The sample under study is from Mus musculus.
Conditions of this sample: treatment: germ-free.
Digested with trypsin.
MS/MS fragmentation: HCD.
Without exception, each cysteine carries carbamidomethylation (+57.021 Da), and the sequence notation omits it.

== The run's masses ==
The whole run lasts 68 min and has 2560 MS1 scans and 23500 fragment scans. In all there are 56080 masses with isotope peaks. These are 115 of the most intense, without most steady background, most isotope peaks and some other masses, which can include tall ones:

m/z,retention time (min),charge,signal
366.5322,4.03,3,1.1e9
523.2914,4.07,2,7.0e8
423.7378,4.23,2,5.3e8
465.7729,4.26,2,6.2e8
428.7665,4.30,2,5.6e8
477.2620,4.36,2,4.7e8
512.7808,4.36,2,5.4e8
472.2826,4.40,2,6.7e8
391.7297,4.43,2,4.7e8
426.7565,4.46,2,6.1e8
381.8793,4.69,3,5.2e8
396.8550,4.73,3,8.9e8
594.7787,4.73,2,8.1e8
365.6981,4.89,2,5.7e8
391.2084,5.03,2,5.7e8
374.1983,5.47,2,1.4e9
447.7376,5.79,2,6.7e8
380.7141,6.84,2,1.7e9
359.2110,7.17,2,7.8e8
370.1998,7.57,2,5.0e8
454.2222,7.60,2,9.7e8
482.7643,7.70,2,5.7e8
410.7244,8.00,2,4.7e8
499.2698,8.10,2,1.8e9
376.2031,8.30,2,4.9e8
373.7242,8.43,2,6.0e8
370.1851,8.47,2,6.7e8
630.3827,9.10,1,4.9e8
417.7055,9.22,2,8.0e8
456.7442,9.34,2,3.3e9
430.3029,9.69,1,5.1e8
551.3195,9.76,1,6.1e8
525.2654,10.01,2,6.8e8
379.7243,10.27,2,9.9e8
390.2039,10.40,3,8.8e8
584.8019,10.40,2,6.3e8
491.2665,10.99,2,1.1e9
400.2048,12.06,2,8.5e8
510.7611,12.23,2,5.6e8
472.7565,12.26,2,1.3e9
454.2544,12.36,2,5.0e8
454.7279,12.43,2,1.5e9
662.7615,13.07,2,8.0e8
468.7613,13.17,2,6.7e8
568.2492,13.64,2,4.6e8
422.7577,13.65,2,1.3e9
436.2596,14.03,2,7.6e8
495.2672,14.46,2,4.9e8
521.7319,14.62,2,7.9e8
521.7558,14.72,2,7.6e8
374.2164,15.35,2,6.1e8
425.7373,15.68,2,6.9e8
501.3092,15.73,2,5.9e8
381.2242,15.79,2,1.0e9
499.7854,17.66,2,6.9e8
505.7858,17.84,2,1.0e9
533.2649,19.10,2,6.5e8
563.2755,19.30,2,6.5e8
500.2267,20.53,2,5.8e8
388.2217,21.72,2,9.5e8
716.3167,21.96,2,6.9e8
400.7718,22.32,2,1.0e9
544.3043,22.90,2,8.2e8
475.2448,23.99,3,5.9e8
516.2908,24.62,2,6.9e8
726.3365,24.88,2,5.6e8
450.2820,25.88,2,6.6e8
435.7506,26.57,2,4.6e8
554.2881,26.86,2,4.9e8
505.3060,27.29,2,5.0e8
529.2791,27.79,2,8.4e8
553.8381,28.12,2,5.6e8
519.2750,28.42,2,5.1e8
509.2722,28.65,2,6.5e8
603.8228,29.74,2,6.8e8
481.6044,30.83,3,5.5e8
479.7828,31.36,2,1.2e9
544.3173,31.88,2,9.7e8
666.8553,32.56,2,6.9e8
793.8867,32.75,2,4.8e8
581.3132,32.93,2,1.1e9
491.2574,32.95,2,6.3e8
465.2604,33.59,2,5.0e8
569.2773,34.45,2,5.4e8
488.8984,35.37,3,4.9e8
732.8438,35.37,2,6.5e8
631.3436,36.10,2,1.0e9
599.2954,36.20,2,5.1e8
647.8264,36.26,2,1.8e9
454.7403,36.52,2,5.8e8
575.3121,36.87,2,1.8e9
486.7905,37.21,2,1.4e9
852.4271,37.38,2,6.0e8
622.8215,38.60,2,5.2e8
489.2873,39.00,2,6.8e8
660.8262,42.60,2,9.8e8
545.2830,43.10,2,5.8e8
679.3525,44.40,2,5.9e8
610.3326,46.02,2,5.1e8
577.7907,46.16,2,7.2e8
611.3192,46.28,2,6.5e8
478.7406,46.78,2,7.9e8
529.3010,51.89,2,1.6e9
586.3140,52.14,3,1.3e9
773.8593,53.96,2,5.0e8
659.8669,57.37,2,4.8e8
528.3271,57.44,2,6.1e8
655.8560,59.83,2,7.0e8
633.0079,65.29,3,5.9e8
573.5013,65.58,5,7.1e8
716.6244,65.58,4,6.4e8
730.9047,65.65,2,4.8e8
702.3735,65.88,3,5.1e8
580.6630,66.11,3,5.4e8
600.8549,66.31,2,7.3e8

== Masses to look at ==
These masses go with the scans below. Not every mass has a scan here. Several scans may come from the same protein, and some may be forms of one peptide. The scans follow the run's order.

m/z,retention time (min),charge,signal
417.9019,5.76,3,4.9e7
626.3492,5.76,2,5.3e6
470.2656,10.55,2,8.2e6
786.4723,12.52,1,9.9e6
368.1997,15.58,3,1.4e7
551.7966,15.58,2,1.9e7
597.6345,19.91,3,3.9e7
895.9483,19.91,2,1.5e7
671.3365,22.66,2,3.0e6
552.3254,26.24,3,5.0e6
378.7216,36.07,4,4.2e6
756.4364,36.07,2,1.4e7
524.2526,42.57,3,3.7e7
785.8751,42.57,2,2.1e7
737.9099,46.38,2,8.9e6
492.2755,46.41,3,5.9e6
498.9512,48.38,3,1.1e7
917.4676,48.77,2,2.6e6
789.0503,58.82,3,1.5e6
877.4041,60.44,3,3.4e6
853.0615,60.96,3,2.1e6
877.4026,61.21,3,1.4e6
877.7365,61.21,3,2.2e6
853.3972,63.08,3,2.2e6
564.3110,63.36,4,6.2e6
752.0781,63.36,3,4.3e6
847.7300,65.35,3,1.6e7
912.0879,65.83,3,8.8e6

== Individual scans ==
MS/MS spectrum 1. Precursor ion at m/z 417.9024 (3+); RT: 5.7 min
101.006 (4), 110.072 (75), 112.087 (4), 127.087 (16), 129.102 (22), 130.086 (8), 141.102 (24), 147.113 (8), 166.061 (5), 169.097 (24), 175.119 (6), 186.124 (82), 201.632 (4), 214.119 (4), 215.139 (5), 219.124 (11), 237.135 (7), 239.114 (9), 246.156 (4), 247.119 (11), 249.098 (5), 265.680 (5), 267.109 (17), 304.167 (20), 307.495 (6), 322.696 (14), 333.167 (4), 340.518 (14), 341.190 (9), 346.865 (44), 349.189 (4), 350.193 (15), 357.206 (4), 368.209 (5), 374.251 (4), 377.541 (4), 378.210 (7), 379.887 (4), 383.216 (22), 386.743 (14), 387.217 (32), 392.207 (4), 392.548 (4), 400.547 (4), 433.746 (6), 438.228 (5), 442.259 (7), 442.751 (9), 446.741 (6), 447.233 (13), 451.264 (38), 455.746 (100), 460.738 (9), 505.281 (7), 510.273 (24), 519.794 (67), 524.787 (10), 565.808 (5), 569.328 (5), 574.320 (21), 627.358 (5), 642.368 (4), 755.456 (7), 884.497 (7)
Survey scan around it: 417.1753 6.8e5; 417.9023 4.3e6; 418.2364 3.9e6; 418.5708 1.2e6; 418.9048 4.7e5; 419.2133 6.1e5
Plausible peptides:
  NVHELERARK	secure, 99%
Source protein: Myosin-14 (Myh14, Q6URW6)
Marked peaks: 110.072 is immonium H, 112.087 is immonium R-NH3, 129.102 is y1-H2O, 130.086 is y1-NH3, 147.113 is y1, 186.124 is a2, 214.119 is b2, 265.680 is y4^2+, 333.167 is b3-H2O, 346.865 is y8^3+, 374.251 is y3, 379.887 is y9^3+, 386.743 is y6^2+, 442.259 is y7-H2O^2+, 442.751 is y7-NH3^2+, 451.264 is y7^2+, 519.794 is y8^2+, 569.328 is y9^2+, 642.368 is y5-NH3, 755.456 is y6-NH3, 884.497 is y7-NH3

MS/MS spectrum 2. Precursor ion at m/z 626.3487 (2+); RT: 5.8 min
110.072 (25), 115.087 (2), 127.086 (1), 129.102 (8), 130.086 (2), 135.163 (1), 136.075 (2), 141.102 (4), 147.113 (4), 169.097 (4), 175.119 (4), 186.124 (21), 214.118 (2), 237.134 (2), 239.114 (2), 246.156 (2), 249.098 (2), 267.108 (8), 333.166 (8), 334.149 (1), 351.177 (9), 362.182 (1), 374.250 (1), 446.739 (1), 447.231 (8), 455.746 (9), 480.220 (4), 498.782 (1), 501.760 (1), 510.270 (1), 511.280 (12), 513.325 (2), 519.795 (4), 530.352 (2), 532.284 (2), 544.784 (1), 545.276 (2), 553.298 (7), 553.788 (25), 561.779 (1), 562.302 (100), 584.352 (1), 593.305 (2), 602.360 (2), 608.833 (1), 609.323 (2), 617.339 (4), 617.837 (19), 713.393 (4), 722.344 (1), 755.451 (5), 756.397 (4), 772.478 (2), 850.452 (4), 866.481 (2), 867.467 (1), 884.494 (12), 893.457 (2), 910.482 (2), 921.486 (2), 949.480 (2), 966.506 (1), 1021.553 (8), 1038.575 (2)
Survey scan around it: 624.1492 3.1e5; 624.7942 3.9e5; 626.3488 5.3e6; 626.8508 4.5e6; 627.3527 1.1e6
The same neutral mass as scan 1, at another charge and at about the same time. Recurring here: that scan's b2, y1, y3 and y8^2+.
Plausible peptides:
  NVHELERARK	secure, 99%
Source protein: Myosin-14 (Myh14, Q6URW6)
Marked peaks: 110.072 is immonium H, 129.102 is y1-H2O, 130.086 is y1-NH3, 147.113 is y1, 186.124 is a2, 214.118 is b2, 237.134 is internal-VH, 239.114 is internal-HE-CO, 249.098 is internal-HE-H2O, 267.108 is internal-HE, 333.166 is b3-H2O, 334.149 is b3-NH3, 351.177 is b3, 374.250 is y3, 480.220 is b4, 511.280 is y8-NH3^2+, 513.325 is y4-NH3, 519.795 is y8^2+, 530.352 is y4, 544.784 is b9-NH3^2+, 553.298 is b9^2+, 593.305 is b5, 617.339 is p-H2O^2+, 617.837 is p-NH3^2+, 722.344 is b6, 755.451 is y6-NH3, 772.478 is y6, 884.494 is y7-NH3, 921.486 is a8, 949.480 is b8, 1021.553 is y8-NH3, 1038.575 is y8

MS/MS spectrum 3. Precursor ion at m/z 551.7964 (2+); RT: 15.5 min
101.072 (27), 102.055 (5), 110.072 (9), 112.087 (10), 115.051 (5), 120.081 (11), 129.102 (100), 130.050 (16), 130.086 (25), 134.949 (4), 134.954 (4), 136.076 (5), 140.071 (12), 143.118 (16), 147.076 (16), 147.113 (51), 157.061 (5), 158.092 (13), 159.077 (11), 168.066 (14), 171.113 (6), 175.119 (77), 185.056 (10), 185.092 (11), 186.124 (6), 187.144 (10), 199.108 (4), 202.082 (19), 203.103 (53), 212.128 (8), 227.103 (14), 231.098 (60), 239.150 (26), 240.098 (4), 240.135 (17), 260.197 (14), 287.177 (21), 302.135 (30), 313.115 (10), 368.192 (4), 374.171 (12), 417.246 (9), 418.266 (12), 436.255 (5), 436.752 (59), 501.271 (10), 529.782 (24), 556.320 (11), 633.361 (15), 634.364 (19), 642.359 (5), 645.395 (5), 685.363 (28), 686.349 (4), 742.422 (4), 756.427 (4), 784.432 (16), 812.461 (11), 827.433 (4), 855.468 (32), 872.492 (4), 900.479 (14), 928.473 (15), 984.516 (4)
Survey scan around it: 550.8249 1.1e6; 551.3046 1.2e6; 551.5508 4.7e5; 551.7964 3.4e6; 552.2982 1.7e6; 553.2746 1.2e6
Plausible peptides:
  TEAVERLER	secure, 99%
Source protein: Myosin-14 (Myh14, Q6URW6)
Marked peaks: 102.055 is immonium E, 112.087 is immonium R-NH3, 143.118 is internal-AV-CO, 158.092 is y1-NH3, 171.113 is internal-AV, 175.119 is y1, 203.103 is a2, 231.098 is b2, 287.177 is y4^2+, 302.135 is b3, 417.246 is y3, 436.752 is y7^2+, 501.271 is y8^2+, 556.320 is y4-NH3, 685.363 is y5-NH3, 686.349 is b6, 784.432 is y6-NH3, 855.468 is y7-NH3, 872.492 is y7, 900.479 is a8, 928.473 is b8, 984.516 is y8-NH3

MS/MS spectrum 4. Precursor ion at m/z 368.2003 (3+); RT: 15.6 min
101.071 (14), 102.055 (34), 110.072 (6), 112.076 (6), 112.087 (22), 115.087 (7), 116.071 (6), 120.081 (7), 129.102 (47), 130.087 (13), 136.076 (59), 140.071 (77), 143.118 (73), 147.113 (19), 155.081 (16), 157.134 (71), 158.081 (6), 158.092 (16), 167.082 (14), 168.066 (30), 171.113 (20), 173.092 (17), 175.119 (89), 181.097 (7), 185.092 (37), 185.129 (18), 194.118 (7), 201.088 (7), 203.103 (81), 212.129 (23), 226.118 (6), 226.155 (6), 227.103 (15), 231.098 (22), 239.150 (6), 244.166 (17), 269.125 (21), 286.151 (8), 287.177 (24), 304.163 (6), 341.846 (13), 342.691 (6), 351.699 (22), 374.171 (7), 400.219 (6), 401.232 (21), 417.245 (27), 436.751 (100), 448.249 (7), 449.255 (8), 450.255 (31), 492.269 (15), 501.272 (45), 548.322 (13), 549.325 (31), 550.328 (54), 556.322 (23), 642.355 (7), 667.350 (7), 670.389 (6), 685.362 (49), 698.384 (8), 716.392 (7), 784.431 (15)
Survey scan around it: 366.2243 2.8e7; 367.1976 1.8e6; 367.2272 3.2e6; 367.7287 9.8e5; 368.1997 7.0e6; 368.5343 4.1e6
The same neutral mass as scan 3, at another charge and at about the same time. The peaks in common include that scan's b2, y1, y3, y4^2+, y7^2+ and y8^2+.
Plausible peptides:
  TEAVERLER	secure, 99%
Source protein: Myosin-14 (Myh14, Q6URW6)
Marked peaks: 102.055 is immonium E, 112.087 is immonium R-NH3, 158.092 is y1-NH3, 175.119 is y1, 203.103 is a2, 231.098 is b2, 286.151 is y2-H2O, 287.177 is y4^2+, 304.163 is y2, 342.691 is y5-H2O^2+, 351.699 is y5^2+, 400.219 is b7^2+, 401.232 is y6^2+, 417.245 is y3, 436.751 is y7^2+, 492.269 is y8-H2O^2+, 501.272 is y8^2+, 556.322 is y4-NH3, 685.362 is y5-NH3, 784.431 is y6-NH3

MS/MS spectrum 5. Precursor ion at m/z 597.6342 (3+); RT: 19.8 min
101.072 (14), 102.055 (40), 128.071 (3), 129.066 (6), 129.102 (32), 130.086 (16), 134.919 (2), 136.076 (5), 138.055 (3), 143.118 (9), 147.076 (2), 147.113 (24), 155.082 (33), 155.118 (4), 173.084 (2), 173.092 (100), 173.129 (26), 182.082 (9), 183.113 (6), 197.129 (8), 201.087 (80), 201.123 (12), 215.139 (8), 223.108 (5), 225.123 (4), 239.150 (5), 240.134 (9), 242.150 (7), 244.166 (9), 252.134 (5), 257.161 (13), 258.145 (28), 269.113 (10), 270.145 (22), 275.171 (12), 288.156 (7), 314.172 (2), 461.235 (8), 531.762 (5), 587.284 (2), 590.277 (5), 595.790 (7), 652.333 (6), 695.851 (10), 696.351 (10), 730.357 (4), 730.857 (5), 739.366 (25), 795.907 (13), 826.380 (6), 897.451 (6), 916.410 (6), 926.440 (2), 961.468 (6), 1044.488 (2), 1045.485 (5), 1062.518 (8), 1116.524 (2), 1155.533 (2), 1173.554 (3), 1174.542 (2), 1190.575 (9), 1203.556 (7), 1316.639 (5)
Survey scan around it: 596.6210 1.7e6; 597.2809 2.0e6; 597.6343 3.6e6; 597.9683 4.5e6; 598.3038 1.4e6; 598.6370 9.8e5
Plausible peptides:
  AELSSLQTSRQEGEQK	secure, 99%
Source protein: Myosin-14 (Myh14, Q6URW6)
Marked peaks: 101.072 is immonium Q, 102.055 is immonium E, 129.102 is y1-H2O, 130.086 is y1-NH3, 147.113 is y1, 173.092 is a2, 173.129 is internal-LS-CO, 183.113 is internal-LS-H2O, 201.087 is b2, 201.123 is internal-LS, 242.150 is internal-LQ, 257.161 is y2-H2O, 258.145 is y2-NH3, 270.145 is internal-LSS-H2O, 275.171 is y2, 288.156 is internal-LSS, 314.172 is b3, 461.235 is y4, 531.762 is y9^2+, 587.284 is y10-NH3^2+, 590.277 is y5, 595.790 is y10^2+, 652.333 is y11^2+, 695.851 is y12^2+, 696.351 is y12^2+ iso1, 730.357 is y13-H2O^2+, 730.857 is y13-NH3^2+, 739.366 is y13^2+, 795.907 is y14^2+, 961.468 is y8, 1045.485 is y9-NH3, 1062.518 is y9, 1173.554 is y10-NH3, 1190.575 is y10

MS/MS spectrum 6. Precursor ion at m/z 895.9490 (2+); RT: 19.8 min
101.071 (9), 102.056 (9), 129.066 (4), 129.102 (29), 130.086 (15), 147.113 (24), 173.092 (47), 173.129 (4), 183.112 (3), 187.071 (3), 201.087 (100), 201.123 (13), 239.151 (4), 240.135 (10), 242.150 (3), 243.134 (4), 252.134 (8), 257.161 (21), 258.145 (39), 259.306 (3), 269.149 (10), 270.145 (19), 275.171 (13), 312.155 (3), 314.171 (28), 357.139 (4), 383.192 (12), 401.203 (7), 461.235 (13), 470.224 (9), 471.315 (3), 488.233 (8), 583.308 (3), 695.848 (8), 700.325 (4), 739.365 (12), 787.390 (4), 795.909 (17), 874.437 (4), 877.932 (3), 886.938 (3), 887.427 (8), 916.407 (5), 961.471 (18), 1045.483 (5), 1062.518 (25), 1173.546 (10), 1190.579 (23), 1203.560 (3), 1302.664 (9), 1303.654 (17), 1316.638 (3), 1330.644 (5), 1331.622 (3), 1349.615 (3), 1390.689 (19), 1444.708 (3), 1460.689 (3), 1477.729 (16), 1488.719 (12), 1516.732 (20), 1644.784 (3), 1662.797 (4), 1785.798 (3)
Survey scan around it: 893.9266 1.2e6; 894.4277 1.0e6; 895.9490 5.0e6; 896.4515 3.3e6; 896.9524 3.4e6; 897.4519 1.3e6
Same neutral mass as scan 5, at another charge and at about the same time. Recurring here: that scan's y2, y4, y8, y9, y10, y12^2+, y13^2+ and y14^2+.
Plausible peptides:
  AELSSLQTSRQEGEQK	secure, 99%
Source protein: Myosin-14 (Myh14, Q6URW6)
Marked peaks: 101.071 is immonium Q, 102.056 is immonium E, 129.102 is y1-H2O, 130.086 is y1-NH3, 147.113 is y1, 173.092 is a2, 173.129 is internal-LS-CO, 183.112 is internal-LS-H2O, 187.071 is internal-EG, 201.087 is b2, 201.123 is internal-LS, 242.150 is internal-LQ, 243.134 is internal-EL, 257.161 is y2-H2O, 258.145 is y2-NH3, 275.171 is y2, 314.171 is b3, 383.192 is b4-H2O, 401.203 is b4, 461.235 is y4, 470.224 is b5-H2O, 488.233 is b5, 583.308 is b6-H2O, 695.848 is y12^2+, 700.325 is y6-H2O, 739.365 is y13^2+, 787.390 is y14-NH3^2+, 795.909 is y14^2+, 874.437 is y7, 886.938 is p-H2O^2+, 887.427 is p-NH3^2+, 961.471 is y8, 1045.483 is y9-NH3, 1062.518 is y9, 1173.546 is y10-NH3, 1190.579 is y10, 1303.654 is y11, 1390.689 is y12, 1460.689 is y13-NH3, 1477.729 is y13, 1488.719 is a14, 1516.732 is b14, 1644.784 is b15

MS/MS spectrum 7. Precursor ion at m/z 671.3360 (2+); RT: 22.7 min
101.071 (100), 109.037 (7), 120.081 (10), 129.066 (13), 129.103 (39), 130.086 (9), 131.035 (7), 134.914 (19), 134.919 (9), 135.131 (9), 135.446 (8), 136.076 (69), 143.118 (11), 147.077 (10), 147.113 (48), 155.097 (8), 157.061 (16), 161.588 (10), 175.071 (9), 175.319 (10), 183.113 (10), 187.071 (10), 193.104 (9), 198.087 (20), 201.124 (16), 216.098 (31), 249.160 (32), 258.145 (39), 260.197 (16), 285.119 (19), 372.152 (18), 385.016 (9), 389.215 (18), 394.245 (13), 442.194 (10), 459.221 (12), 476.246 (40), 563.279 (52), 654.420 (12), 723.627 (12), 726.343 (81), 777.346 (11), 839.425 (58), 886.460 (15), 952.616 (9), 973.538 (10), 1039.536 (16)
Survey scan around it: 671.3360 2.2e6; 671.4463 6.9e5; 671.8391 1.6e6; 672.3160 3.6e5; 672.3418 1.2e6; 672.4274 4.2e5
Plausible peptides:
  SSQSLLYSSNQK	secure, 99%
Source protein: a variant or close relative of ENSMUSG00000076577 protein (Igkv8-30, Q52L64)
Marked peaks: 101.071 is immonium Q, 129.103 is y1-H2O, 130.086 is y1-NH3, 136.076 is immonium Y, 147.077 is a2, 147.113 is y1, 157.061 is b2-H2O, 175.071 is b2, 183.113 is internal-SL-H2O, 198.087 is internal-SQ-H2O, 201.124 is internal-SL, 216.098 is internal-SQ, 258.145 is y2-NH3, 285.119 is b3-H2O, 372.152 is b4-H2O, 389.215 is y3, 459.221 is y4-NH3, 476.246 is y4, 563.279 is y5, 726.343 is y6, 839.425 is y7, 1039.536 is y9

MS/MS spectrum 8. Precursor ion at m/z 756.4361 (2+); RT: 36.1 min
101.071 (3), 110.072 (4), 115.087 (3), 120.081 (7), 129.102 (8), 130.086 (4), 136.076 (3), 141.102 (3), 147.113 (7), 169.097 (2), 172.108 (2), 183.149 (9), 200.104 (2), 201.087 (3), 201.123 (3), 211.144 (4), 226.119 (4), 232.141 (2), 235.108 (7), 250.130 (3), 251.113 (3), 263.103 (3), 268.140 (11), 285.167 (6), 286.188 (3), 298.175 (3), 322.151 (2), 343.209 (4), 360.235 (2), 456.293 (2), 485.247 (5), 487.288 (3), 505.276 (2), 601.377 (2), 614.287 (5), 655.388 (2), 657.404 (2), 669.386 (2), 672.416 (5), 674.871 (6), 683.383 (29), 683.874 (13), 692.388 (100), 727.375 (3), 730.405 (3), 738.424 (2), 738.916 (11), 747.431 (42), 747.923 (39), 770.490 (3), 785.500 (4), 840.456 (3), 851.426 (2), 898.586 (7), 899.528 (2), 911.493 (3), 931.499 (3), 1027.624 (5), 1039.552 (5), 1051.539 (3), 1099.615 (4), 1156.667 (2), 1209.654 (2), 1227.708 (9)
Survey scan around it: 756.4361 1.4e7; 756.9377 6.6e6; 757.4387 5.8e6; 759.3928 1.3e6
Plausible peptides:
  QRAEELLAQLGRK	secure, 99%
Source protein: Myosin-14 (Myh14, Q6URW6)
Marked peaks: 101.071 is a1, 129.102 is y1-H2O, 130.086 is y1-NH3, 147.113 is y1, 172.108 is internal-AQ-CO, 200.104 is internal-AQ, 201.087 is internal-AE, 268.140 is b2-NH3, 285.167 is b2, 286.188 is y2-NH3, 343.209 is y3-NH3, 360.235 is y3, 456.293 is y4-NH3, 485.247 is b4, 601.377 is y5, 614.287 is b5, 655.388 is y6-NH3, 672.416 is y6, 674.871 is b12-NH3^2+, 683.383 is b12^2+, 727.375 is b6, 747.431 is p-H2O^2+, 747.923 is p-NH3^2+, 785.500 is y7, 840.456 is b7, 898.586 is y8, 911.493 is b8, 1027.624 is y9, 1039.552 is b9, 1156.667 is y10, 1209.654 is b11, 1227.708 is y11

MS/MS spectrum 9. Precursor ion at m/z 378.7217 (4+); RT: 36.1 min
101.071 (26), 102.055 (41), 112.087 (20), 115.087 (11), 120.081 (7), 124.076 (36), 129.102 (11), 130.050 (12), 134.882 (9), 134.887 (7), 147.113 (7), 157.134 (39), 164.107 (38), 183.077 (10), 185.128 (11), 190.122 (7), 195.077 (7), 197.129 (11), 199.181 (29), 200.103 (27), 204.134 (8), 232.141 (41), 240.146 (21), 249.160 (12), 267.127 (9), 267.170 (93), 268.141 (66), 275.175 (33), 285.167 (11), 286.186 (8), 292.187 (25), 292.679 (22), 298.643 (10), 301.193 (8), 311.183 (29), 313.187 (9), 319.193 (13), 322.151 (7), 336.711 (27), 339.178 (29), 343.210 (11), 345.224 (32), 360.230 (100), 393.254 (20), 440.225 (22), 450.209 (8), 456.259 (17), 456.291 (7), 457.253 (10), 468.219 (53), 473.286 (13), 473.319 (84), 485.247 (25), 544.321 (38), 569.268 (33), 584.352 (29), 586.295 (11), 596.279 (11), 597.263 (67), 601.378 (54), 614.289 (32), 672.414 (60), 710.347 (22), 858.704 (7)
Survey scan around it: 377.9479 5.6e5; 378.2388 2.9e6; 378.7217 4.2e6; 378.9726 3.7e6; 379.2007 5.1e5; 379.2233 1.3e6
Same neutral mass as scan 8, at another charge and at about the same time. Recurring here: scan 8's b2, b4, b5, y1, y5 and y6.
Plausible peptides:
  QRAEELLAQLGRK	secure, 99%
Source protein: Myosin-14 (Myh14, Q6URW6)
Marked peaks: 101.071 is a1, 102.055 is immonium E, 112.087 is immonium R-NH3, 129.102 is y1-H2O, 147.113 is y1, 157.134 is internal-LA-CO, 185.128 is internal-LA, 200.103 is internal-AQ, 268.141 is b2-NH3, 285.167 is b2, 286.186 is y2-NH3, 292.679 is y5-NH3^2+, 298.643 is b5-H2O^2+, 301.193 is y5^2+, 313.187 is internal-LAQ, 336.711 is y6^2+, 339.178 is b3-NH3, 343.210 is y9^3+, 393.254 is y7^2+, 456.291 is y4-NH3, 457.253 is a4, 468.219 is b4-NH3, 473.319 is y4, 485.247 is b4, 584.352 is y5-NH3, 586.295 is a5, 596.279 is b5-H2O, 597.263 is b5-NH3, 601.378 is y5, 614.289 is b5, 672.414 is y6, 710.347 is b6-NH3

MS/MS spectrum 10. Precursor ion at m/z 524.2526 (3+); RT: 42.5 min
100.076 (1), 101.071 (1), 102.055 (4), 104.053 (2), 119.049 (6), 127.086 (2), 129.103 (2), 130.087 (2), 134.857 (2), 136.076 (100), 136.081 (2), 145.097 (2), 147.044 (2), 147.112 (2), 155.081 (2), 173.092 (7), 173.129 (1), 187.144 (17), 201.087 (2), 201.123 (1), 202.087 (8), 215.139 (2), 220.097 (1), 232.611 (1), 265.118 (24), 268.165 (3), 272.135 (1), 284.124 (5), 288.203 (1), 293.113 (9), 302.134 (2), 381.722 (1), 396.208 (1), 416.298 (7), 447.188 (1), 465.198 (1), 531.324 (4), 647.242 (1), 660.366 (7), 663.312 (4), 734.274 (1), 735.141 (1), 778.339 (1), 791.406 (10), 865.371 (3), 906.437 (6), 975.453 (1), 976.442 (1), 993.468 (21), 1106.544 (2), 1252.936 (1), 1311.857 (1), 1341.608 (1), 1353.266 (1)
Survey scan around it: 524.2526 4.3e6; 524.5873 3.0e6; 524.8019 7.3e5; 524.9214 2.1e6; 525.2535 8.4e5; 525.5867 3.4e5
Plausible peptides:
  YEATISDMEDRLK	secure, 99%
Source protein: Myosin-14 (Myh14, Q6URW6)
Marked peaks: 102.055 is immonium E, 104.053 is immonium M, 129.103 is y1-H2O, 130.087 is y1-NH3, 136.076 is immonium Y, 145.097 is internal-AT-CO, 147.112 is y1, 155.081 is internal-AT-H2O, 173.092 is internal-AT, 173.129 is internal-IS-CO, 187.144 is internal-TI-CO, 201.087 is internal-EA, 201.123 is internal-IS, 215.139 is internal-TI, 265.118 is a2, 272.135 is internal-DR, 284.124 is internal-EAT-H2O, 293.113 is b2, 302.134 is internal-EAT, 396.208 is y6^2+, 416.298 is y3, 447.188 is b4-H2O, 465.198 is b4, 531.324 is y4, 660.366 is y5, 791.406 is y6, 906.437 is y7, 975.453 is y8-H2O, 976.442 is y8-NH3, 993.468 is y8, 1106.544 is y9

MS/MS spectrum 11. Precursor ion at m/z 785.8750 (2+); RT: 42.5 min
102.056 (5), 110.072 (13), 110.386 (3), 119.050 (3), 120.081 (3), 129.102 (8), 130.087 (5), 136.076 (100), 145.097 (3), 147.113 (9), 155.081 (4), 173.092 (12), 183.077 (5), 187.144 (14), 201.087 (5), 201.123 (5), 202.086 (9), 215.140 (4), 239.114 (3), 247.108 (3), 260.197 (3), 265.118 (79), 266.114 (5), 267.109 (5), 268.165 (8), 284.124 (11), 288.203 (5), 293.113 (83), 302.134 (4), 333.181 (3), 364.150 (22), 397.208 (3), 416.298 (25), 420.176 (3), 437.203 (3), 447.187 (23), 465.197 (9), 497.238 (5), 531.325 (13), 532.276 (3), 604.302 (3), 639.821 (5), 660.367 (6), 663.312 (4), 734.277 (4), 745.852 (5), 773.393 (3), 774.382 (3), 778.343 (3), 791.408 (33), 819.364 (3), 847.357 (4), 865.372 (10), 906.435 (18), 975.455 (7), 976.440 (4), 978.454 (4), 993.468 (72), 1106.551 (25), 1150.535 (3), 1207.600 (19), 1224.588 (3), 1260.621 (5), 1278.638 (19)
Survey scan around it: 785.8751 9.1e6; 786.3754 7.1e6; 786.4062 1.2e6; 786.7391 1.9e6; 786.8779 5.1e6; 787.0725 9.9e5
Same neutral mass as scan 10, in a different charge state and at about the same time. Shared peaks include scan 10's y1, y3, y4, y5, y6, y7, y8 and y9.
Plausible peptides:
  YEATISDMEDRLK	secure, 99%
Source protein: Myosin-14 (Myh14, Q6URW6)
Marked peaks: 102.056 is immonium E, 129.102 is y1-H2O, 130.087 is y1-NH3, 136.076 is immonium Y, 145.097 is internal-AT-CO, 147.113 is y1, 155.081 is internal-AT-H2O, 173.092 is internal-AT, 183.077 is internal-EA-H2O, 187.144 is internal-TI-CO, 201.087 is internal-EA, 201.123 is internal-IS, 215.140 is internal-TI, 260.197 is y2, 265.118 is a2, 284.124 is internal-EAT-H2O, 293.113 is b2, 302.134 is internal-EAT, 364.150 is b3, 416.298 is y3, 437.203 is a4, 447.187 is b4-H2O, 465.197 is b4, 497.238 is y8^2+, 531.325 is y4, 604.302 is y10^2+, 639.821 is y11^2+, 660.367 is y5, 773.393 is y6-H2O, 774.382 is y6-NH3, 791.408 is y6, 906.435 is y7, 975.455 is y8-H2O, 976.440 is y8-NH3, 993.468 is y8, 1106.551 is y9, 1207.600 is y10, 1260.621 is y11-H2O, 1278.638 is y11

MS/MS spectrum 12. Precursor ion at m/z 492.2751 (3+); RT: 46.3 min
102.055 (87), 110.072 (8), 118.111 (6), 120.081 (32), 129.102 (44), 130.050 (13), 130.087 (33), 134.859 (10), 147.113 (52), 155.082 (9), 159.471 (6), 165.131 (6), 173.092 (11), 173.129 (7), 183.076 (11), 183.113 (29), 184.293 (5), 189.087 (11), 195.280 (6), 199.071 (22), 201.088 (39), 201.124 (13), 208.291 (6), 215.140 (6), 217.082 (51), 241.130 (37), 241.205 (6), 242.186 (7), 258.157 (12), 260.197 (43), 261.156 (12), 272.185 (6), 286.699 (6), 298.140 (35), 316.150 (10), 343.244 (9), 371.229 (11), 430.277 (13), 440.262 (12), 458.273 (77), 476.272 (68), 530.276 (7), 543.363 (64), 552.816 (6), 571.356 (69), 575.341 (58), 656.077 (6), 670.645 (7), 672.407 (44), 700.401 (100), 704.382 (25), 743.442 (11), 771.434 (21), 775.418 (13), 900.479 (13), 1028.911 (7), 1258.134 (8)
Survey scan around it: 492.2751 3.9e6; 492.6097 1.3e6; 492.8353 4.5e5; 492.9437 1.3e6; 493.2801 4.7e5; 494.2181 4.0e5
Plausible peptides:
  TRLSLEAEVSELK	secure, 99%
Source protein: Myosin-14 (Myh14, Q6URW6)
Marked peaks: 102.055 is immonium E, 129.102 is y1-H2O, 130.087 is y1-NH3, 147.113 is y1, 173.092 is internal-EA-CO, 173.129 is internal-LS-CO, 183.076 is internal-EA-H2O, 183.113 is internal-LS-H2O, 189.087 is internal-SE-CO, 199.071 is internal-SE-H2O, 201.088 is internal-EA, 201.124 is internal-LS, 217.082 is internal-SE, 241.130 is b2-NH3, 242.186 is y2-H2O, 258.157 is b2, 260.197 is y2, 298.140 is internal-EVS-H2O, 316.150 is internal-EVS, 343.244 is a3, 371.229 is y3-H2O, 430.277 is a4, 440.262 is b4-H2O, 458.273 is b4, 476.272 is y4, 543.363 is a5, 571.356 is b5, 575.341 is y5, 672.407 is a6, 700.401 is b6, 704.382 is y6, 743.442 is a7, 771.434 is b7, 775.418 is y7, 900.479 is b8

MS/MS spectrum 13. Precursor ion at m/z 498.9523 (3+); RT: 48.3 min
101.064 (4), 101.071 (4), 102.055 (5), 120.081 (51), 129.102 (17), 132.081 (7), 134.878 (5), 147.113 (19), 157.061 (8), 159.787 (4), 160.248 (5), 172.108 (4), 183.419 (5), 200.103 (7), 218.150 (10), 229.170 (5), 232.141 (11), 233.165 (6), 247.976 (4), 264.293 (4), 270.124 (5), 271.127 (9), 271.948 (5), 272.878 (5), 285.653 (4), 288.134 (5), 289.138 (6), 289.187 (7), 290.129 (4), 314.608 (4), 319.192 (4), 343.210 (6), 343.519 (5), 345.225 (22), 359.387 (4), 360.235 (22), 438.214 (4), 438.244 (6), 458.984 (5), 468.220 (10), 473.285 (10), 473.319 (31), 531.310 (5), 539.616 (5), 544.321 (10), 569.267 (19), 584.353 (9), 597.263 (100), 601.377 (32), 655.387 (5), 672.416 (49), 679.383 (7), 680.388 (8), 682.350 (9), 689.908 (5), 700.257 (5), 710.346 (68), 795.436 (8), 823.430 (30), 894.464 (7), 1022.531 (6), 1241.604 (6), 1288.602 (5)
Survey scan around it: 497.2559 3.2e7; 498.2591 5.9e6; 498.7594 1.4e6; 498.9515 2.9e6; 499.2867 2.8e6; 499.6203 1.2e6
Against scan 8, this peptide measures about 17.02 Da lighter. Recurring here: that scan's y1, y3, y5 and y6. Moved by the same mass: scan 8's b4 to 468.220, b5 to 597.263, b6 to 710.346, b7 to 823.430, b8 to 894.464.
Plausible peptides:
  (-17.03)-QRAEELLAQLGRK	secure, 99%
Source protein: Myosin-14 (Myh14, Q6URW6)
Marked peaks: 101.071 is immonium Q, 102.055 is immonium E, 129.102 is y1-H2O, 147.113 is y1, 172.108 is y3-NH3^2+, 200.103 is internal-AQ, 290.129 is b5-H2O^2+, 343.210 is y3-NH3, 360.235 is y3, 468.220 is b4, 473.319 is y4, 569.267 is a5, 584.353 is y5-NH3, 597.263 is b5, 601.377 is y5, 655.387 is y6-NH3, 672.416 is y6, 682.350 is a6, 710.346 is b6, 795.436 is a7, 823.430 is b7, 894.464 is b8, 1022.531 is b9

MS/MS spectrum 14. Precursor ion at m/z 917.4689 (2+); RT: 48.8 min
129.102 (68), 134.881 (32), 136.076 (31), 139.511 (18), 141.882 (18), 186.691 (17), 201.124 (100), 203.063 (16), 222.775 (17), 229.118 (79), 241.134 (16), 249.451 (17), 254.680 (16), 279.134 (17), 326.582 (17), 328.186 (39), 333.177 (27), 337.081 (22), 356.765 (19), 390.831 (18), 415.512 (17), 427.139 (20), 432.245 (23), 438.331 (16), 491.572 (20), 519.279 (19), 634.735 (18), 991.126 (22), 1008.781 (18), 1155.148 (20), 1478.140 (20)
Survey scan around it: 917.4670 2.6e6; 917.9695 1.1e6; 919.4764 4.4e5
Plausible peptides:
  DIVMSQSPSSLAVSVGEK	probable, 90%
Source protein: ENSMUSG00000076577 protein (Igkv8-30, Q52L64)
Marked peaks: 129.102 is y1-H2O, 201.124 is a2, 229.118 is b2, 328.186 is b3, 333.177 is y3, 432.245 is y4, 519.279 is y5

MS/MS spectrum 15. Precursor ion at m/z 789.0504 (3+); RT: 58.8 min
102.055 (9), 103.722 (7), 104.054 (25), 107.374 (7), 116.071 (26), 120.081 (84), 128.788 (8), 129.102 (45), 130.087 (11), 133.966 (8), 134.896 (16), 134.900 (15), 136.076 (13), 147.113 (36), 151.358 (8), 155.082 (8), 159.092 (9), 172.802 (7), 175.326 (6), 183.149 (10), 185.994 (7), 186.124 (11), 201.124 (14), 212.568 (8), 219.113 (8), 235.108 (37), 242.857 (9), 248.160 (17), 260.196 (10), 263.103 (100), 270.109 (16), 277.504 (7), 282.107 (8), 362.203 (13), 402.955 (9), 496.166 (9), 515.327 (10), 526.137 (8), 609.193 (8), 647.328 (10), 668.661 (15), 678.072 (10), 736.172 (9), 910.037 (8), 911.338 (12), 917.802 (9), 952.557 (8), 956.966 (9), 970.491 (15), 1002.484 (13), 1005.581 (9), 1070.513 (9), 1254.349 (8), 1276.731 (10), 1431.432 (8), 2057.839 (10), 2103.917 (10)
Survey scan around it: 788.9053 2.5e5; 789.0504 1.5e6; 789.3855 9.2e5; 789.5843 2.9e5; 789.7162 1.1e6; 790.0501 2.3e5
Plausible peptides:
  FDVPGDENAEM(+15.99)DARTILLNTK	probable, 90%
Source protein: Ras GTPase-activating-like protein IQGAP1 (Iqgap1, Q9JKF1)
Marked peaks: 102.055 is immonium E, 104.054 is immonium M, 116.071 is y2-NH3^2+, 120.081 is immonium F, 129.102 is y1-H2O, 130.087 is y1-NH3, 147.113 is y1, 155.082 is internal-PG, 235.108 is a2, 248.160 is y2, 263.103 is b2, 270.109 is internal-PGD, 362.203 is y3, 515.327 is y9^2+, 668.661 is y18^3+

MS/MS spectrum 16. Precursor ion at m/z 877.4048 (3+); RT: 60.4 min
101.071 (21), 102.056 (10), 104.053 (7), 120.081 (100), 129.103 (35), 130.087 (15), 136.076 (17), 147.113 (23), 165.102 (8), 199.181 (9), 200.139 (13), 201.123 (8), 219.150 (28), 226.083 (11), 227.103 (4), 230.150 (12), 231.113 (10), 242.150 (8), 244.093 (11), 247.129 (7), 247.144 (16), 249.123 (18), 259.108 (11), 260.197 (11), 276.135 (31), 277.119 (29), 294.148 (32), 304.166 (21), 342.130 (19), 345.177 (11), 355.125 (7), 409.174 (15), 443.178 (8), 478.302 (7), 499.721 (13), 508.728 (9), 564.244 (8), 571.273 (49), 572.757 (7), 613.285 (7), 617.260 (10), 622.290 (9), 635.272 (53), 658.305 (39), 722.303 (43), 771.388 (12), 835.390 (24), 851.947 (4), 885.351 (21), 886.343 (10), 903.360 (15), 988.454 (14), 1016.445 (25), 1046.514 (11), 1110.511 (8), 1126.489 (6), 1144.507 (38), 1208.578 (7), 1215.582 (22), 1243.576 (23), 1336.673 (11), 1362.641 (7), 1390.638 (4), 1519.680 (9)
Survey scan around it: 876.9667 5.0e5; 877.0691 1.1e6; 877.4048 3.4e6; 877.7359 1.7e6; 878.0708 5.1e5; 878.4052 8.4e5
Plausible peptides:
  ENEMRENLQVFEFQLSPEDM(+15.99)K picked at isotope +1	secure, 99%
Source protein: a variant or close relative of Aldo-keto reductase family 1 member C13 (Akr1c13, Q8VC28)
Marked peaks: 101.071 is immonium Q, 102.056 is a1, 104.053 is immonium M, 120.081 is immonium F, 129.103 is y1-H2O, 130.087 is y1-NH3, 147.113 is y1, 201.123 is internal-LS, 219.150 is internal-VF-CO, 226.083 is b2-H2O, 227.103 is internal-PE, 230.150 is y2-CH4SO, 242.150 is internal-LQ, 244.093 is b2, 247.144 is internal-VF, 276.135 is internal-FQ, 277.119 is y2-NH3, 294.148 is y2, 342.130 is internal-PED, 345.177 is y3-CH4SO, 355.125 is b3-H2O, 409.174 is y3, 443.178 is b7-H2O^2+, 499.721 is b8-H2O^2+, 508.728 is b8^2+, 564.244 is b9-NH3^2+, 571.273 is y5-CH4SO, 572.757 is b9^2+, 613.285 is b10-H2O^2+, 617.260 is y5-H2O, 622.290 is b10^2+, 635.272 is y5, 658.305 is y6-CH4SO, 722.303 is y6, 771.388 is y7-CH4SO, 835.390 is y7, 885.351 is b7-H2O, 886.343 is b7-NH3, 903.360 is b7, 988.454 is a8, 1016.445 is b8, 1046.514 is y9-CH4SO, 1110.511 is y9, 1126.489 is b9-H2O, 1144.507 is b9, 1215.582 is a10, 1243.576 is b10, 1362.641 is a11, 1390.638 is b11, 1519.680 is b12

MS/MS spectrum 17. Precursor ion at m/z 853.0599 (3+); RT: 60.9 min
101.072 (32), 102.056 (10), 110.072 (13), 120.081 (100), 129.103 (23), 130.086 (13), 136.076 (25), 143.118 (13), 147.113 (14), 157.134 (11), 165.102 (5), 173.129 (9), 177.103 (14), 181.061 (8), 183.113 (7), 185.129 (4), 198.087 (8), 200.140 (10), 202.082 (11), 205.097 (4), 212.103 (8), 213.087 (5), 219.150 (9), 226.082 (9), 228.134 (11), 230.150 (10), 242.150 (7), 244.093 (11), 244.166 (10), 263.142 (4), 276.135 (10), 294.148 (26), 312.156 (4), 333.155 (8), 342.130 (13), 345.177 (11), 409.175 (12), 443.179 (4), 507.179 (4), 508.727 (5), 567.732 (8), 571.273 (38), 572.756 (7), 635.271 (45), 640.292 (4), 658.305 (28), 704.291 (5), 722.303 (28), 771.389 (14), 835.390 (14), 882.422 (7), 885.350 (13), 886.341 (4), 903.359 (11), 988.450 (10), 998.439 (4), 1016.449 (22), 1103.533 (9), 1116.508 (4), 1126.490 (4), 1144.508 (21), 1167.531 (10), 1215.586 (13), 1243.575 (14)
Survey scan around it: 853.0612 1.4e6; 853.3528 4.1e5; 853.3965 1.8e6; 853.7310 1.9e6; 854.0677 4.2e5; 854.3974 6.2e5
Plausible peptides:
  ENEMRENLQVFGFQLSPEDM(+15.99)K	secure, 99%
Source protein: Aldo-keto reductase family 1 member C13 (Akr1c13, Q8VC28)
Marked peaks: 101.072 is immonium Q, 102.056 is a1, 120.081 is immonium F, 129.103 is y1-H2O, 130.086 is y1-NH3, 147.113 is y1, 177.103 is internal-FG-CO, 200.140 is internal-NL-CO, 205.097 is internal-FG, 226.082 is b2-H2O, 228.134 is internal-NL, 230.150 is y2-CH4SO, 242.150 is internal-LQ, 244.093 is b2, 276.135 is internal-FQ, 294.148 is y2, 333.155 is internal-GFQ, 342.130 is internal-PED, 345.177 is y3-CH4SO, 409.175 is y3, 443.179 is b7-H2O^2+, 508.727 is b8^2+, 571.273 is y5-CH4SO, 572.756 is b9^2+, 635.271 is y5, 658.305 is y6-CH4SO, 704.291 is y6-H2O, 722.303 is y6, 771.389 is y7-CH4SO, 835.390 is y7, 885.350 is b7-H2O, 886.341 is b7-NH3, 903.359 is b7, 988.450 is a8, 998.439 is b8-H2O, 1016.449 is b8, 1103.533 is y10-CH4SO, 1116.508 is a9, 1126.490 is b9-H2O, 1144.508 is b9, 1167.531 is y10, 1215.586 is a10, 1243.575 is b10

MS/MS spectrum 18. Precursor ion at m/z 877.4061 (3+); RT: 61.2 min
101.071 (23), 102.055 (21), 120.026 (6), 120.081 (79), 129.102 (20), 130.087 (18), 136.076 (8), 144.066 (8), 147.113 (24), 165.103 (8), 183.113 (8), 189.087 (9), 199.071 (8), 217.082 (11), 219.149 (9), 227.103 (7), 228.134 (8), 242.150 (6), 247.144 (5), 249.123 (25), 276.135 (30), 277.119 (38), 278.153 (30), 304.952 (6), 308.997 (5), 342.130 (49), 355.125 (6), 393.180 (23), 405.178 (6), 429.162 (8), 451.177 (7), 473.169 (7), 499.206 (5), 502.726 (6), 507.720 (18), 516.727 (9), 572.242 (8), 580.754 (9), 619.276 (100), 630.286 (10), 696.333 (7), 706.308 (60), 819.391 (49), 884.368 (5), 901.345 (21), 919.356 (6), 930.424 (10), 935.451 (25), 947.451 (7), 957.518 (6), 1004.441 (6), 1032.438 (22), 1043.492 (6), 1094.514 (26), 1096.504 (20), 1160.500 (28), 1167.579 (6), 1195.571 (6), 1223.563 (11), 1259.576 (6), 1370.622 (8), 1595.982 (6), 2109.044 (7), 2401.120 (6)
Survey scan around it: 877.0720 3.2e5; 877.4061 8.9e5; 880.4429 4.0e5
Plausible peptides:
  ENEM(+15.99)RENLQVFEFQLSPEDMK picked at isotope +1	secure, 99%
Source protein: a variant or close relative of Aldo-keto reductase family 1 member C13 (Akr1c13, Q8VC28)
Marked peaks: 101.071 is immonium Q, 102.055 is a1, 120.081 is immonium F, 129.102 is y1-H2O, 130.087 is y1-NH3, 147.113 is y1, 219.149 is internal-VF-CO, 227.103 is internal-PE, 228.134 is internal-NL, 242.150 is internal-LQ, 247.144 is internal-VF, 249.123 is internal-FE-CO, 276.135 is internal-FQ, 277.119 is internal-FE, 278.153 is y2, 342.130 is internal-PED, 355.125 is b3-H2O, 393.180 is y3, 405.178 is internal-EFQ, 429.162 is internal-SPED, 451.177 is b7-H2O^2+, 473.169 is internal-PEDM, 507.720 is b8-H2O^2+, 516.727 is b8^2+, 572.242 is b9-NH3^2+, 580.754 is b9^2+, 619.276 is y5, 630.286 is b10^2+, 706.308 is y6, 819.391 is y7, 901.345 is b7-H2O, 919.356 is b7, 930.424 is y8-NH3, 947.451 is y8, 1004.441 is a8, 1032.438 is b8, 1094.514 is y9, 1096.504 is b9-CH4SO, 1160.500 is b9, 1195.571 is b10-CH4SO, 1223.563 is y10, 1259.576 is b10, 1370.622 is y11

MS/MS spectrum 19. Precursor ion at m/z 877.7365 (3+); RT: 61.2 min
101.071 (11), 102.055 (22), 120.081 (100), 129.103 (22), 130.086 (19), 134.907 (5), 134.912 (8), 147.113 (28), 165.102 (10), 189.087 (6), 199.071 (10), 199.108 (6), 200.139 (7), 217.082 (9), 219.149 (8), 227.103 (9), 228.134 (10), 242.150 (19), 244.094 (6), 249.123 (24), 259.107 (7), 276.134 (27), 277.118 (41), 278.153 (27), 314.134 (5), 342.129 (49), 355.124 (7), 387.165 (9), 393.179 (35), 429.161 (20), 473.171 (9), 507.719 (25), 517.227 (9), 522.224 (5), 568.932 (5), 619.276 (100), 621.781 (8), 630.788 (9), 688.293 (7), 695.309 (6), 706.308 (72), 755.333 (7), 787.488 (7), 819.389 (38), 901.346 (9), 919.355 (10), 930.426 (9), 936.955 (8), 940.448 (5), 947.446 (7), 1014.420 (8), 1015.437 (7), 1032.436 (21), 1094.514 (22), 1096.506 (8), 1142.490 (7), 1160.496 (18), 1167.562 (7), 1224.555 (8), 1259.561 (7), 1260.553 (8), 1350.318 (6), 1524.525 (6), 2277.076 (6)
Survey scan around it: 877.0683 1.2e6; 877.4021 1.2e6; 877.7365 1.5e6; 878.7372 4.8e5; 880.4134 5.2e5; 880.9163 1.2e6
Plausible peptides:
  ENEM(+15.99)RENLQVFEFQLSPEDMK picked at isotope +2	secure, 99%
Source protein: a variant or close relative of Aldo-keto reductase family 1 member C13 (Akr1c13, Q8VC28)
Marked peaks: 101.071 is immonium Q, 102.055 is a1, 120.081 is immonium F, 129.103 is y1-H2O, 130.086 is y1-NH3, 147.113 is y1, 199.108 is internal-PE-CO, 200.139 is internal-NL-CO, 227.103 is internal-PE, 228.134 is internal-NL, 242.150 is internal-LQ, 244.094 is b2, 249.123 is internal-FE-CO, 259.107 is internal-FE-H2O, 276.134 is internal-FQ, 277.118 is internal-FE, 278.153 is y2, 314.134 is internal-SPE, 342.129 is internal-PED, 355.124 is b3-H2O, 393.179 is y3, 429.161 is internal-SPED, 473.171 is internal-PEDM, 507.719 is b8-H2O^2+, 522.224 is y4, 619.276 is y5, 621.781 is b10-NH3^2+, 688.293 is y6-H2O, 695.309 is b11-NH3^2+, 706.308 is y6, 819.389 is y7, 901.346 is b7-H2O, 919.355 is b7, 930.426 is y8-NH3, 947.446 is y8, 1014.420 is b8-H2O, 1032.436 is b8, 1094.514 is y9, 1142.490 is b9-H2O, 1160.496 is b9, 1259.561 is b10

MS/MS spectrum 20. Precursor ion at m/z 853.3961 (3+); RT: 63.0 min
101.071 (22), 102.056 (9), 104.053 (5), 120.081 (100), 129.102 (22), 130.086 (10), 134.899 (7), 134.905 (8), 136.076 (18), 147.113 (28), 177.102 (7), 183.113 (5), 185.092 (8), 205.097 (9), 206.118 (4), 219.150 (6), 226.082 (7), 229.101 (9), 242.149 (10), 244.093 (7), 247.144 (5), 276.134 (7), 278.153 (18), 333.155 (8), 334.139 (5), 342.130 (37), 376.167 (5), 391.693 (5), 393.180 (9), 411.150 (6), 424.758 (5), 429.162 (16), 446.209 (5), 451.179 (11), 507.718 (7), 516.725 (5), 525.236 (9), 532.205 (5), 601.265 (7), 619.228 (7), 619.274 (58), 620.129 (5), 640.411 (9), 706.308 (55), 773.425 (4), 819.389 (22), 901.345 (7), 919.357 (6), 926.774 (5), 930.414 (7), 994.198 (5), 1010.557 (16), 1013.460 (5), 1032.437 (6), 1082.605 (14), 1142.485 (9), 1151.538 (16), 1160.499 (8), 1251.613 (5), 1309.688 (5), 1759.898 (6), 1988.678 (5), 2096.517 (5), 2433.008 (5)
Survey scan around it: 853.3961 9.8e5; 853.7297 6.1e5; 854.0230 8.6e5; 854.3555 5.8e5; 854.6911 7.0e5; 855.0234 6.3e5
Plausible peptides:
  ENEM(+15.99)RENLQVFGFQLSPEDMK picked at isotope +1	secure, 99%
Source protein: Aldo-keto reductase family 1 member C13 (Akr1c13, Q8VC28)
Marked peaks: 101.071 is immonium Q, 102.056 is a1, 104.053 is immonium M, 120.081 is immonium F, 129.102 is y1-H2O, 130.086 is y1-NH3, 147.113 is y1, 177.102 is internal-FG-CO, 185.092 is internal-SP, 205.097 is internal-FG, 219.150 is internal-VF-CO, 226.082 is b2-H2O, 242.149 is internal-LQ, 244.093 is b2, 247.144 is internal-VF, 276.134 is internal-FQ, 278.153 is y2, 333.155 is internal-GFQ, 342.130 is internal-PED, 393.180 is y3, 429.162 is internal-SPED, 451.179 is b7-H2O^2+, 507.718 is b8-H2O^2+, 516.725 is b8^2+, 601.265 is y5-H2O, 619.274 is y5, 706.308 is y6, 819.389 is y7, 901.345 is b7-H2O, 919.357 is b7, 930.414 is y8-NH3, 1032.437 is b8, 1142.485 is b9-H2O, 1151.538 is y10, 1160.499 is b9

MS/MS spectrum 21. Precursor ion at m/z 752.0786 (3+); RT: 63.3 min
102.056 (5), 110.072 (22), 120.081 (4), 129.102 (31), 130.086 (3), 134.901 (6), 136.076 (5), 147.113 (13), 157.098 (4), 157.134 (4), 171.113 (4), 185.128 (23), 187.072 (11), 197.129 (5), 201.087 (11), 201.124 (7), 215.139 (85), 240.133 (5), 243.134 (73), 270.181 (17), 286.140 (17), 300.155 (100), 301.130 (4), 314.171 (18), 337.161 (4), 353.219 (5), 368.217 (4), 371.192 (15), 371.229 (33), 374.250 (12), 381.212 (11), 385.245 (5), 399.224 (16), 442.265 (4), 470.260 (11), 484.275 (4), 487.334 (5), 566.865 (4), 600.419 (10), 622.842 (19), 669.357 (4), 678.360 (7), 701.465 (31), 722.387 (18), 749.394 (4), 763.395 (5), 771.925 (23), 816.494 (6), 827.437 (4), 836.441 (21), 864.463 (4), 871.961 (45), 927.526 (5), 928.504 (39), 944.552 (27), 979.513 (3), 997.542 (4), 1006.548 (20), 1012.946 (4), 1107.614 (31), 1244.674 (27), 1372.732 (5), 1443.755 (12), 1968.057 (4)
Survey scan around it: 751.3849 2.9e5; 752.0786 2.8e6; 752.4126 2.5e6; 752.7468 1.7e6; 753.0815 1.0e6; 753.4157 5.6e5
Plausible peptides:
  LEGVLAEVAQHYQDTLIRAK	secure, 99%
Source protein: Ras GTPase-activating-like protein IQGAP1 (Iqgap1, Q9JKF1)
Marked peaks: 102.056 is immonium E, 110.072 is immonium H, 129.102 is y1-H2O, 130.086 is y1-NH3, 136.076 is immonium Y, 147.113 is y1, 157.098 is internal-GV, 157.134 is internal-LA-CO, 171.113 is internal-VA, 185.128 is internal-LA, 187.072 is internal-EG, 201.087 is internal-AE, 201.124 is y2-NH3, 215.139 is a2, 243.134 is b2, 270.181 is internal-GVL, 286.140 is internal-EGV, 300.155 is b3, 301.130 is internal-HY, 314.171 is internal-LAE, 337.161 is internal-AQH, 371.192 is internal-AEVA, 371.229 is a4, 374.250 is y3, 381.212 is b4-H2O, 399.224 is b4, 487.334 is y4, 600.419 is y5, 622.842 is y10^2+, 678.360 is y11-NH3^2+, 701.465 is y6, 722.387 is y12^2+, 771.925 is y13^2+, 816.494 is y7, 827.437 is y14-H2O^2+, 836.441 is y14^2+, 871.961 is y15^2+, 927.526 is y8-NH3, 928.504 is y16^2+, 944.552 is y8, 997.542 is y18-H2O^2+, 1006.548 is y18^2+, 1107.614 is y9, 1244.674 is y10, 1372.732 is y11

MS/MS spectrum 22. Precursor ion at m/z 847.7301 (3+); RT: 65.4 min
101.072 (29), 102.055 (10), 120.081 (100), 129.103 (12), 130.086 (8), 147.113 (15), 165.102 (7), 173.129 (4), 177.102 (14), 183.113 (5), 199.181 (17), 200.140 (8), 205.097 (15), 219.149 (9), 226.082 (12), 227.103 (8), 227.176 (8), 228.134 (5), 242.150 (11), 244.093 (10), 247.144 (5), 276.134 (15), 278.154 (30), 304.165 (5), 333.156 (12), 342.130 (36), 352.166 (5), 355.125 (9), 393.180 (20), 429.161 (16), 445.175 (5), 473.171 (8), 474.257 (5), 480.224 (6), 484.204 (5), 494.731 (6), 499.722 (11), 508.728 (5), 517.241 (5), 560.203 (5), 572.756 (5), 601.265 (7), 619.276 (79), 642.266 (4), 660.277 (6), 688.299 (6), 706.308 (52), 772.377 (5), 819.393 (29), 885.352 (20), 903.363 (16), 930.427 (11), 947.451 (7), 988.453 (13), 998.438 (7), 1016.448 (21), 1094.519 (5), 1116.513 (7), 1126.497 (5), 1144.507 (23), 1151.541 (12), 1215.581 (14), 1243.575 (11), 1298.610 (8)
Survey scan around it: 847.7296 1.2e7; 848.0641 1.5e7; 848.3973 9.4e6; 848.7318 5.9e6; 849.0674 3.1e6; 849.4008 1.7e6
Against scan 17, the neutral mass is about 15.99 Da lighter. Shared peaks include scan 17's b2, b7, b8, b8^2+, b9, b9^2+, b10 and y1. Shifted by that mass: that scan's y2 to 278.154, y3 to 393.180, y5 to 619.276, y6 to 706.308, y7 to 819.393.
Plausible peptides:
  ENEMRENLQVFGFQLSPEDMK	secure, 99%
Source protein: Aldo-keto reductase family 1 member C13 (Akr1c13, Q8VC28)
Marked peaks: 101.072 is immonium Q, 102.055 is a1, 120.081 is immonium F, 129.103 is y1-H2O, 130.086 is y1-NH3, 147.113 is y1, 177.102 is internal-FG-CO, 200.140 is internal-NL-CO, 205.097 is internal-FG, 219.149 is internal-VF-CO, 226.082 is b2-H2O, 227.103 is internal-PE, 228.134 is internal-NL, 242.150 is internal-LQ, 244.093 is b2, 247.144 is internal-VF, 276.134 is internal-FQ, 278.154 is y2, 304.165 is internal-VFG, 333.156 is internal-GFQ, 342.130 is internal-PED, 352.166 is internal-FGF, 355.125 is b3-H2O, 393.180 is y3, 429.161 is internal-SPED, 473.171 is internal-PEDM, 480.224 is internal-FGFQ, 499.722 is b8-H2O^2+, 508.728 is b8^2+, 572.756 is b9^2+, 601.265 is y5-H2O, 619.276 is y5, 642.266 is b5-H2O, 660.277 is b5, 688.299 is y6-H2O, 706.308 is y6, 819.393 is y7, 885.352 is b7-H2O, 903.363 is b7, 930.427 is y8-NH3, 947.451 is y8, 988.453 is a8, 998.438 is b8-H2O, 1016.448 is b8, 1094.519 is y9, 1116.513 is a9, 1126.497 is b9-H2O, 1144.507 is b9, 1151.541 is y10, 1215.581 is a10, 1243.575 is b10, 1298.610 is y11

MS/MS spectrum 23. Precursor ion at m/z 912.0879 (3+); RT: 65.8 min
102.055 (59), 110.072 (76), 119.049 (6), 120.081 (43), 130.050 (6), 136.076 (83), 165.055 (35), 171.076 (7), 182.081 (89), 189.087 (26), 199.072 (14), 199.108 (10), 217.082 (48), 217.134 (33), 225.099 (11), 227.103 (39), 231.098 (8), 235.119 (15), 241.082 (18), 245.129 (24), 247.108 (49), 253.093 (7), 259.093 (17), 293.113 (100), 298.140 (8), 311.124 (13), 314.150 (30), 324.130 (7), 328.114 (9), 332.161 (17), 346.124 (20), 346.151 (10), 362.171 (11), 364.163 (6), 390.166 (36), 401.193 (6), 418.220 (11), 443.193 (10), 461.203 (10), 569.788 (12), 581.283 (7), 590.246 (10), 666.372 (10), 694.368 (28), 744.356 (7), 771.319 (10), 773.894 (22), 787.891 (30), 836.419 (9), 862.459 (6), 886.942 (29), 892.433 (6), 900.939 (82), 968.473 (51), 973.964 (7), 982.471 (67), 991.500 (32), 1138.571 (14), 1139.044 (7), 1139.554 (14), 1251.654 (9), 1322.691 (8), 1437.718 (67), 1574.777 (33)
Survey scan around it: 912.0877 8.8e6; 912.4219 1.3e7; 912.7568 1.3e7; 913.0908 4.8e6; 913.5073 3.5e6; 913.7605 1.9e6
Plausible peptides:
  NFRYLPAEFLADHPEYPFSEEY	secure, 99%
Source protein: a variant or close relative of Aldo-keto reductase family 1 member C13 (Akr1c13, Q8VC28)
Marked peaks: 102.055 is immonium E, 110.072 is immonium H, 120.081 is immonium F, 136.076 is immonium Y, 182.081 is y1, 189.087 is internal-SE-CO, 199.072 is internal-SE-H2O, 199.108 is internal-PE-CO, 217.082 is internal-SE, 217.134 is internal-PF-CO, 225.099 is internal-DH-CO, 227.103 is internal-PE, 231.098 is internal-EE-CO, 235.119 is internal-HP, 241.082 is internal-EE-H2O, 245.129 is internal-PF, 253.093 is internal-DH, 259.093 is internal-EE, 293.113 is y2-H2O, 298.140 is internal-PAE, 311.124 is y2, 314.150 is internal-PFS-H2O, 324.130 is internal-ADH, 328.114 is internal-SEE-H2O, 332.161 is internal-PFS, 346.124 is internal-SEE, 346.151 is internal-HPE-H2O, 364.163 is internal-HPE, 390.166 is internal-PEY, 401.193 is b3-NH3, 418.220 is b3, 461.203 is internal-PFSE, 569.788 is b9^2+, 581.283 is b4, 590.246 is internal-PFSEE, 666.372 is a5, 694.368 is b5, 771.319 is y6, 787.891 is b13^2+, 836.419 is b14^2+, 862.459 is b7, 892.433 is b15-NH3^2+, 900.939 is b15^2+, 973.964 is b16-NH3^2+, 982.471 is b16^2+, 991.500 is b8, 1138.571 is b9, 1139.044 is b19-H2O^2+, 1139.554 is b19-H2O^2+ iso1, 1251.654 is b10, 1322.691 is b11, 1437.718 is b12, 1574.777 is b13

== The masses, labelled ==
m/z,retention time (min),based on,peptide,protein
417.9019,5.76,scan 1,NVHELERARK,Myh14
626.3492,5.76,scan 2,NVHELERARK,Myh14
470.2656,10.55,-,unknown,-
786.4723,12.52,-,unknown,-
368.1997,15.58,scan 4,TEAVERLER,Myh14
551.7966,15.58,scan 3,TEAVERLER,Myh14
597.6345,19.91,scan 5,AELSSLQTSRQEGEQK,Myh14
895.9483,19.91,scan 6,AELSSLQTSRQEGEQK,Myh14
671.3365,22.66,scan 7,SSQSLLYSSNQK,a variant or close relative of Igkv8-30
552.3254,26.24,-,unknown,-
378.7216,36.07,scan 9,QRAEELLAQLGRK,Myh14
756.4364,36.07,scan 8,QRAEELLAQLGRK,Myh14
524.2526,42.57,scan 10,YEATISDMEDRLK,Myh14
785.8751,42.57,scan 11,YEATISDMEDRLK,Myh14
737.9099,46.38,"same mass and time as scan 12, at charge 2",TRLSLEAEVSELK,Myh14
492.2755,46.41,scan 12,TRLSLEAEVSELK,Myh14
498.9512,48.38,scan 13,(-17.03)-QRAEELLAQLGRK,Myh14
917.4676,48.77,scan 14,DIVMSQSPSSLAVSVGEK,Igkv8-30
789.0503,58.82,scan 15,FDVPGDENAEM(+15.99)DARTILLNTK,Iqgap1
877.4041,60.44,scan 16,ENEMRENLQVFEFQLSPEDM(+15.99)K picked at isotope +1,a variant or close relative of Akr1c13
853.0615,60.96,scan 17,ENEMRENLQVFGFQLSPEDM(+15.99)K,Akr1c13
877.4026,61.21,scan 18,ENEM(+15.99)RENLQVFEFQLSPEDMK picked at isotope +1,a variant or close relative of Akr1c13
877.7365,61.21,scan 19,ENEM(+15.99)RENLQVFEFQLSPEDMK picked at isotope +2,a variant or close relative of Akr1c13
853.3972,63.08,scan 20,ENEM(+15.99)RENLQVFGFQLSPEDMK picked at isotope +1,Akr1c13
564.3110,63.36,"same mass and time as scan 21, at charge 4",LEGVLAEVAQHYQDTLIRAK,Iqgap1
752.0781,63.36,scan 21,LEGVLAEVAQHYQDTLIRAK,Iqgap1
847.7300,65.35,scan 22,ENEMRENLQVFGFQLSPEDMK,Akr1c13
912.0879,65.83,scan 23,NFRYLPAEFLADHPEYPFSEEY,a variant or close relative of Akr1c13

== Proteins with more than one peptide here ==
- Scans 1, 2, 3, 4, 5, 6, 8, 9, 10, 11, 12 and 13: 6 peptides of Myosin-14 (Myh14, Q6URW6). These scans cover residues 1053-1065, 1097-1109, 1246-1274, 1433-1441 and 1547-1556 of its 2000 residues.
- Scans 7 and 14: 2 peptides of ENSMUSG00000076577 protein (Igkv8-30, Q52L64) or of its close relatives.
- Scans 15 and 21: 2 peptides of Ras GTPase-activating-like protein IQGAP1 (Iqgap1, Q9JKF1). These scans cover residues 568-587 and 1369-1389 of its 1657 residues.
- Scans 16, 17, 18, 19, 20, 22 and 23: 3 peptides of Aldo-keto reductase family 1 member C13 (Akr1c13, Q8VC28) or of its close relatives.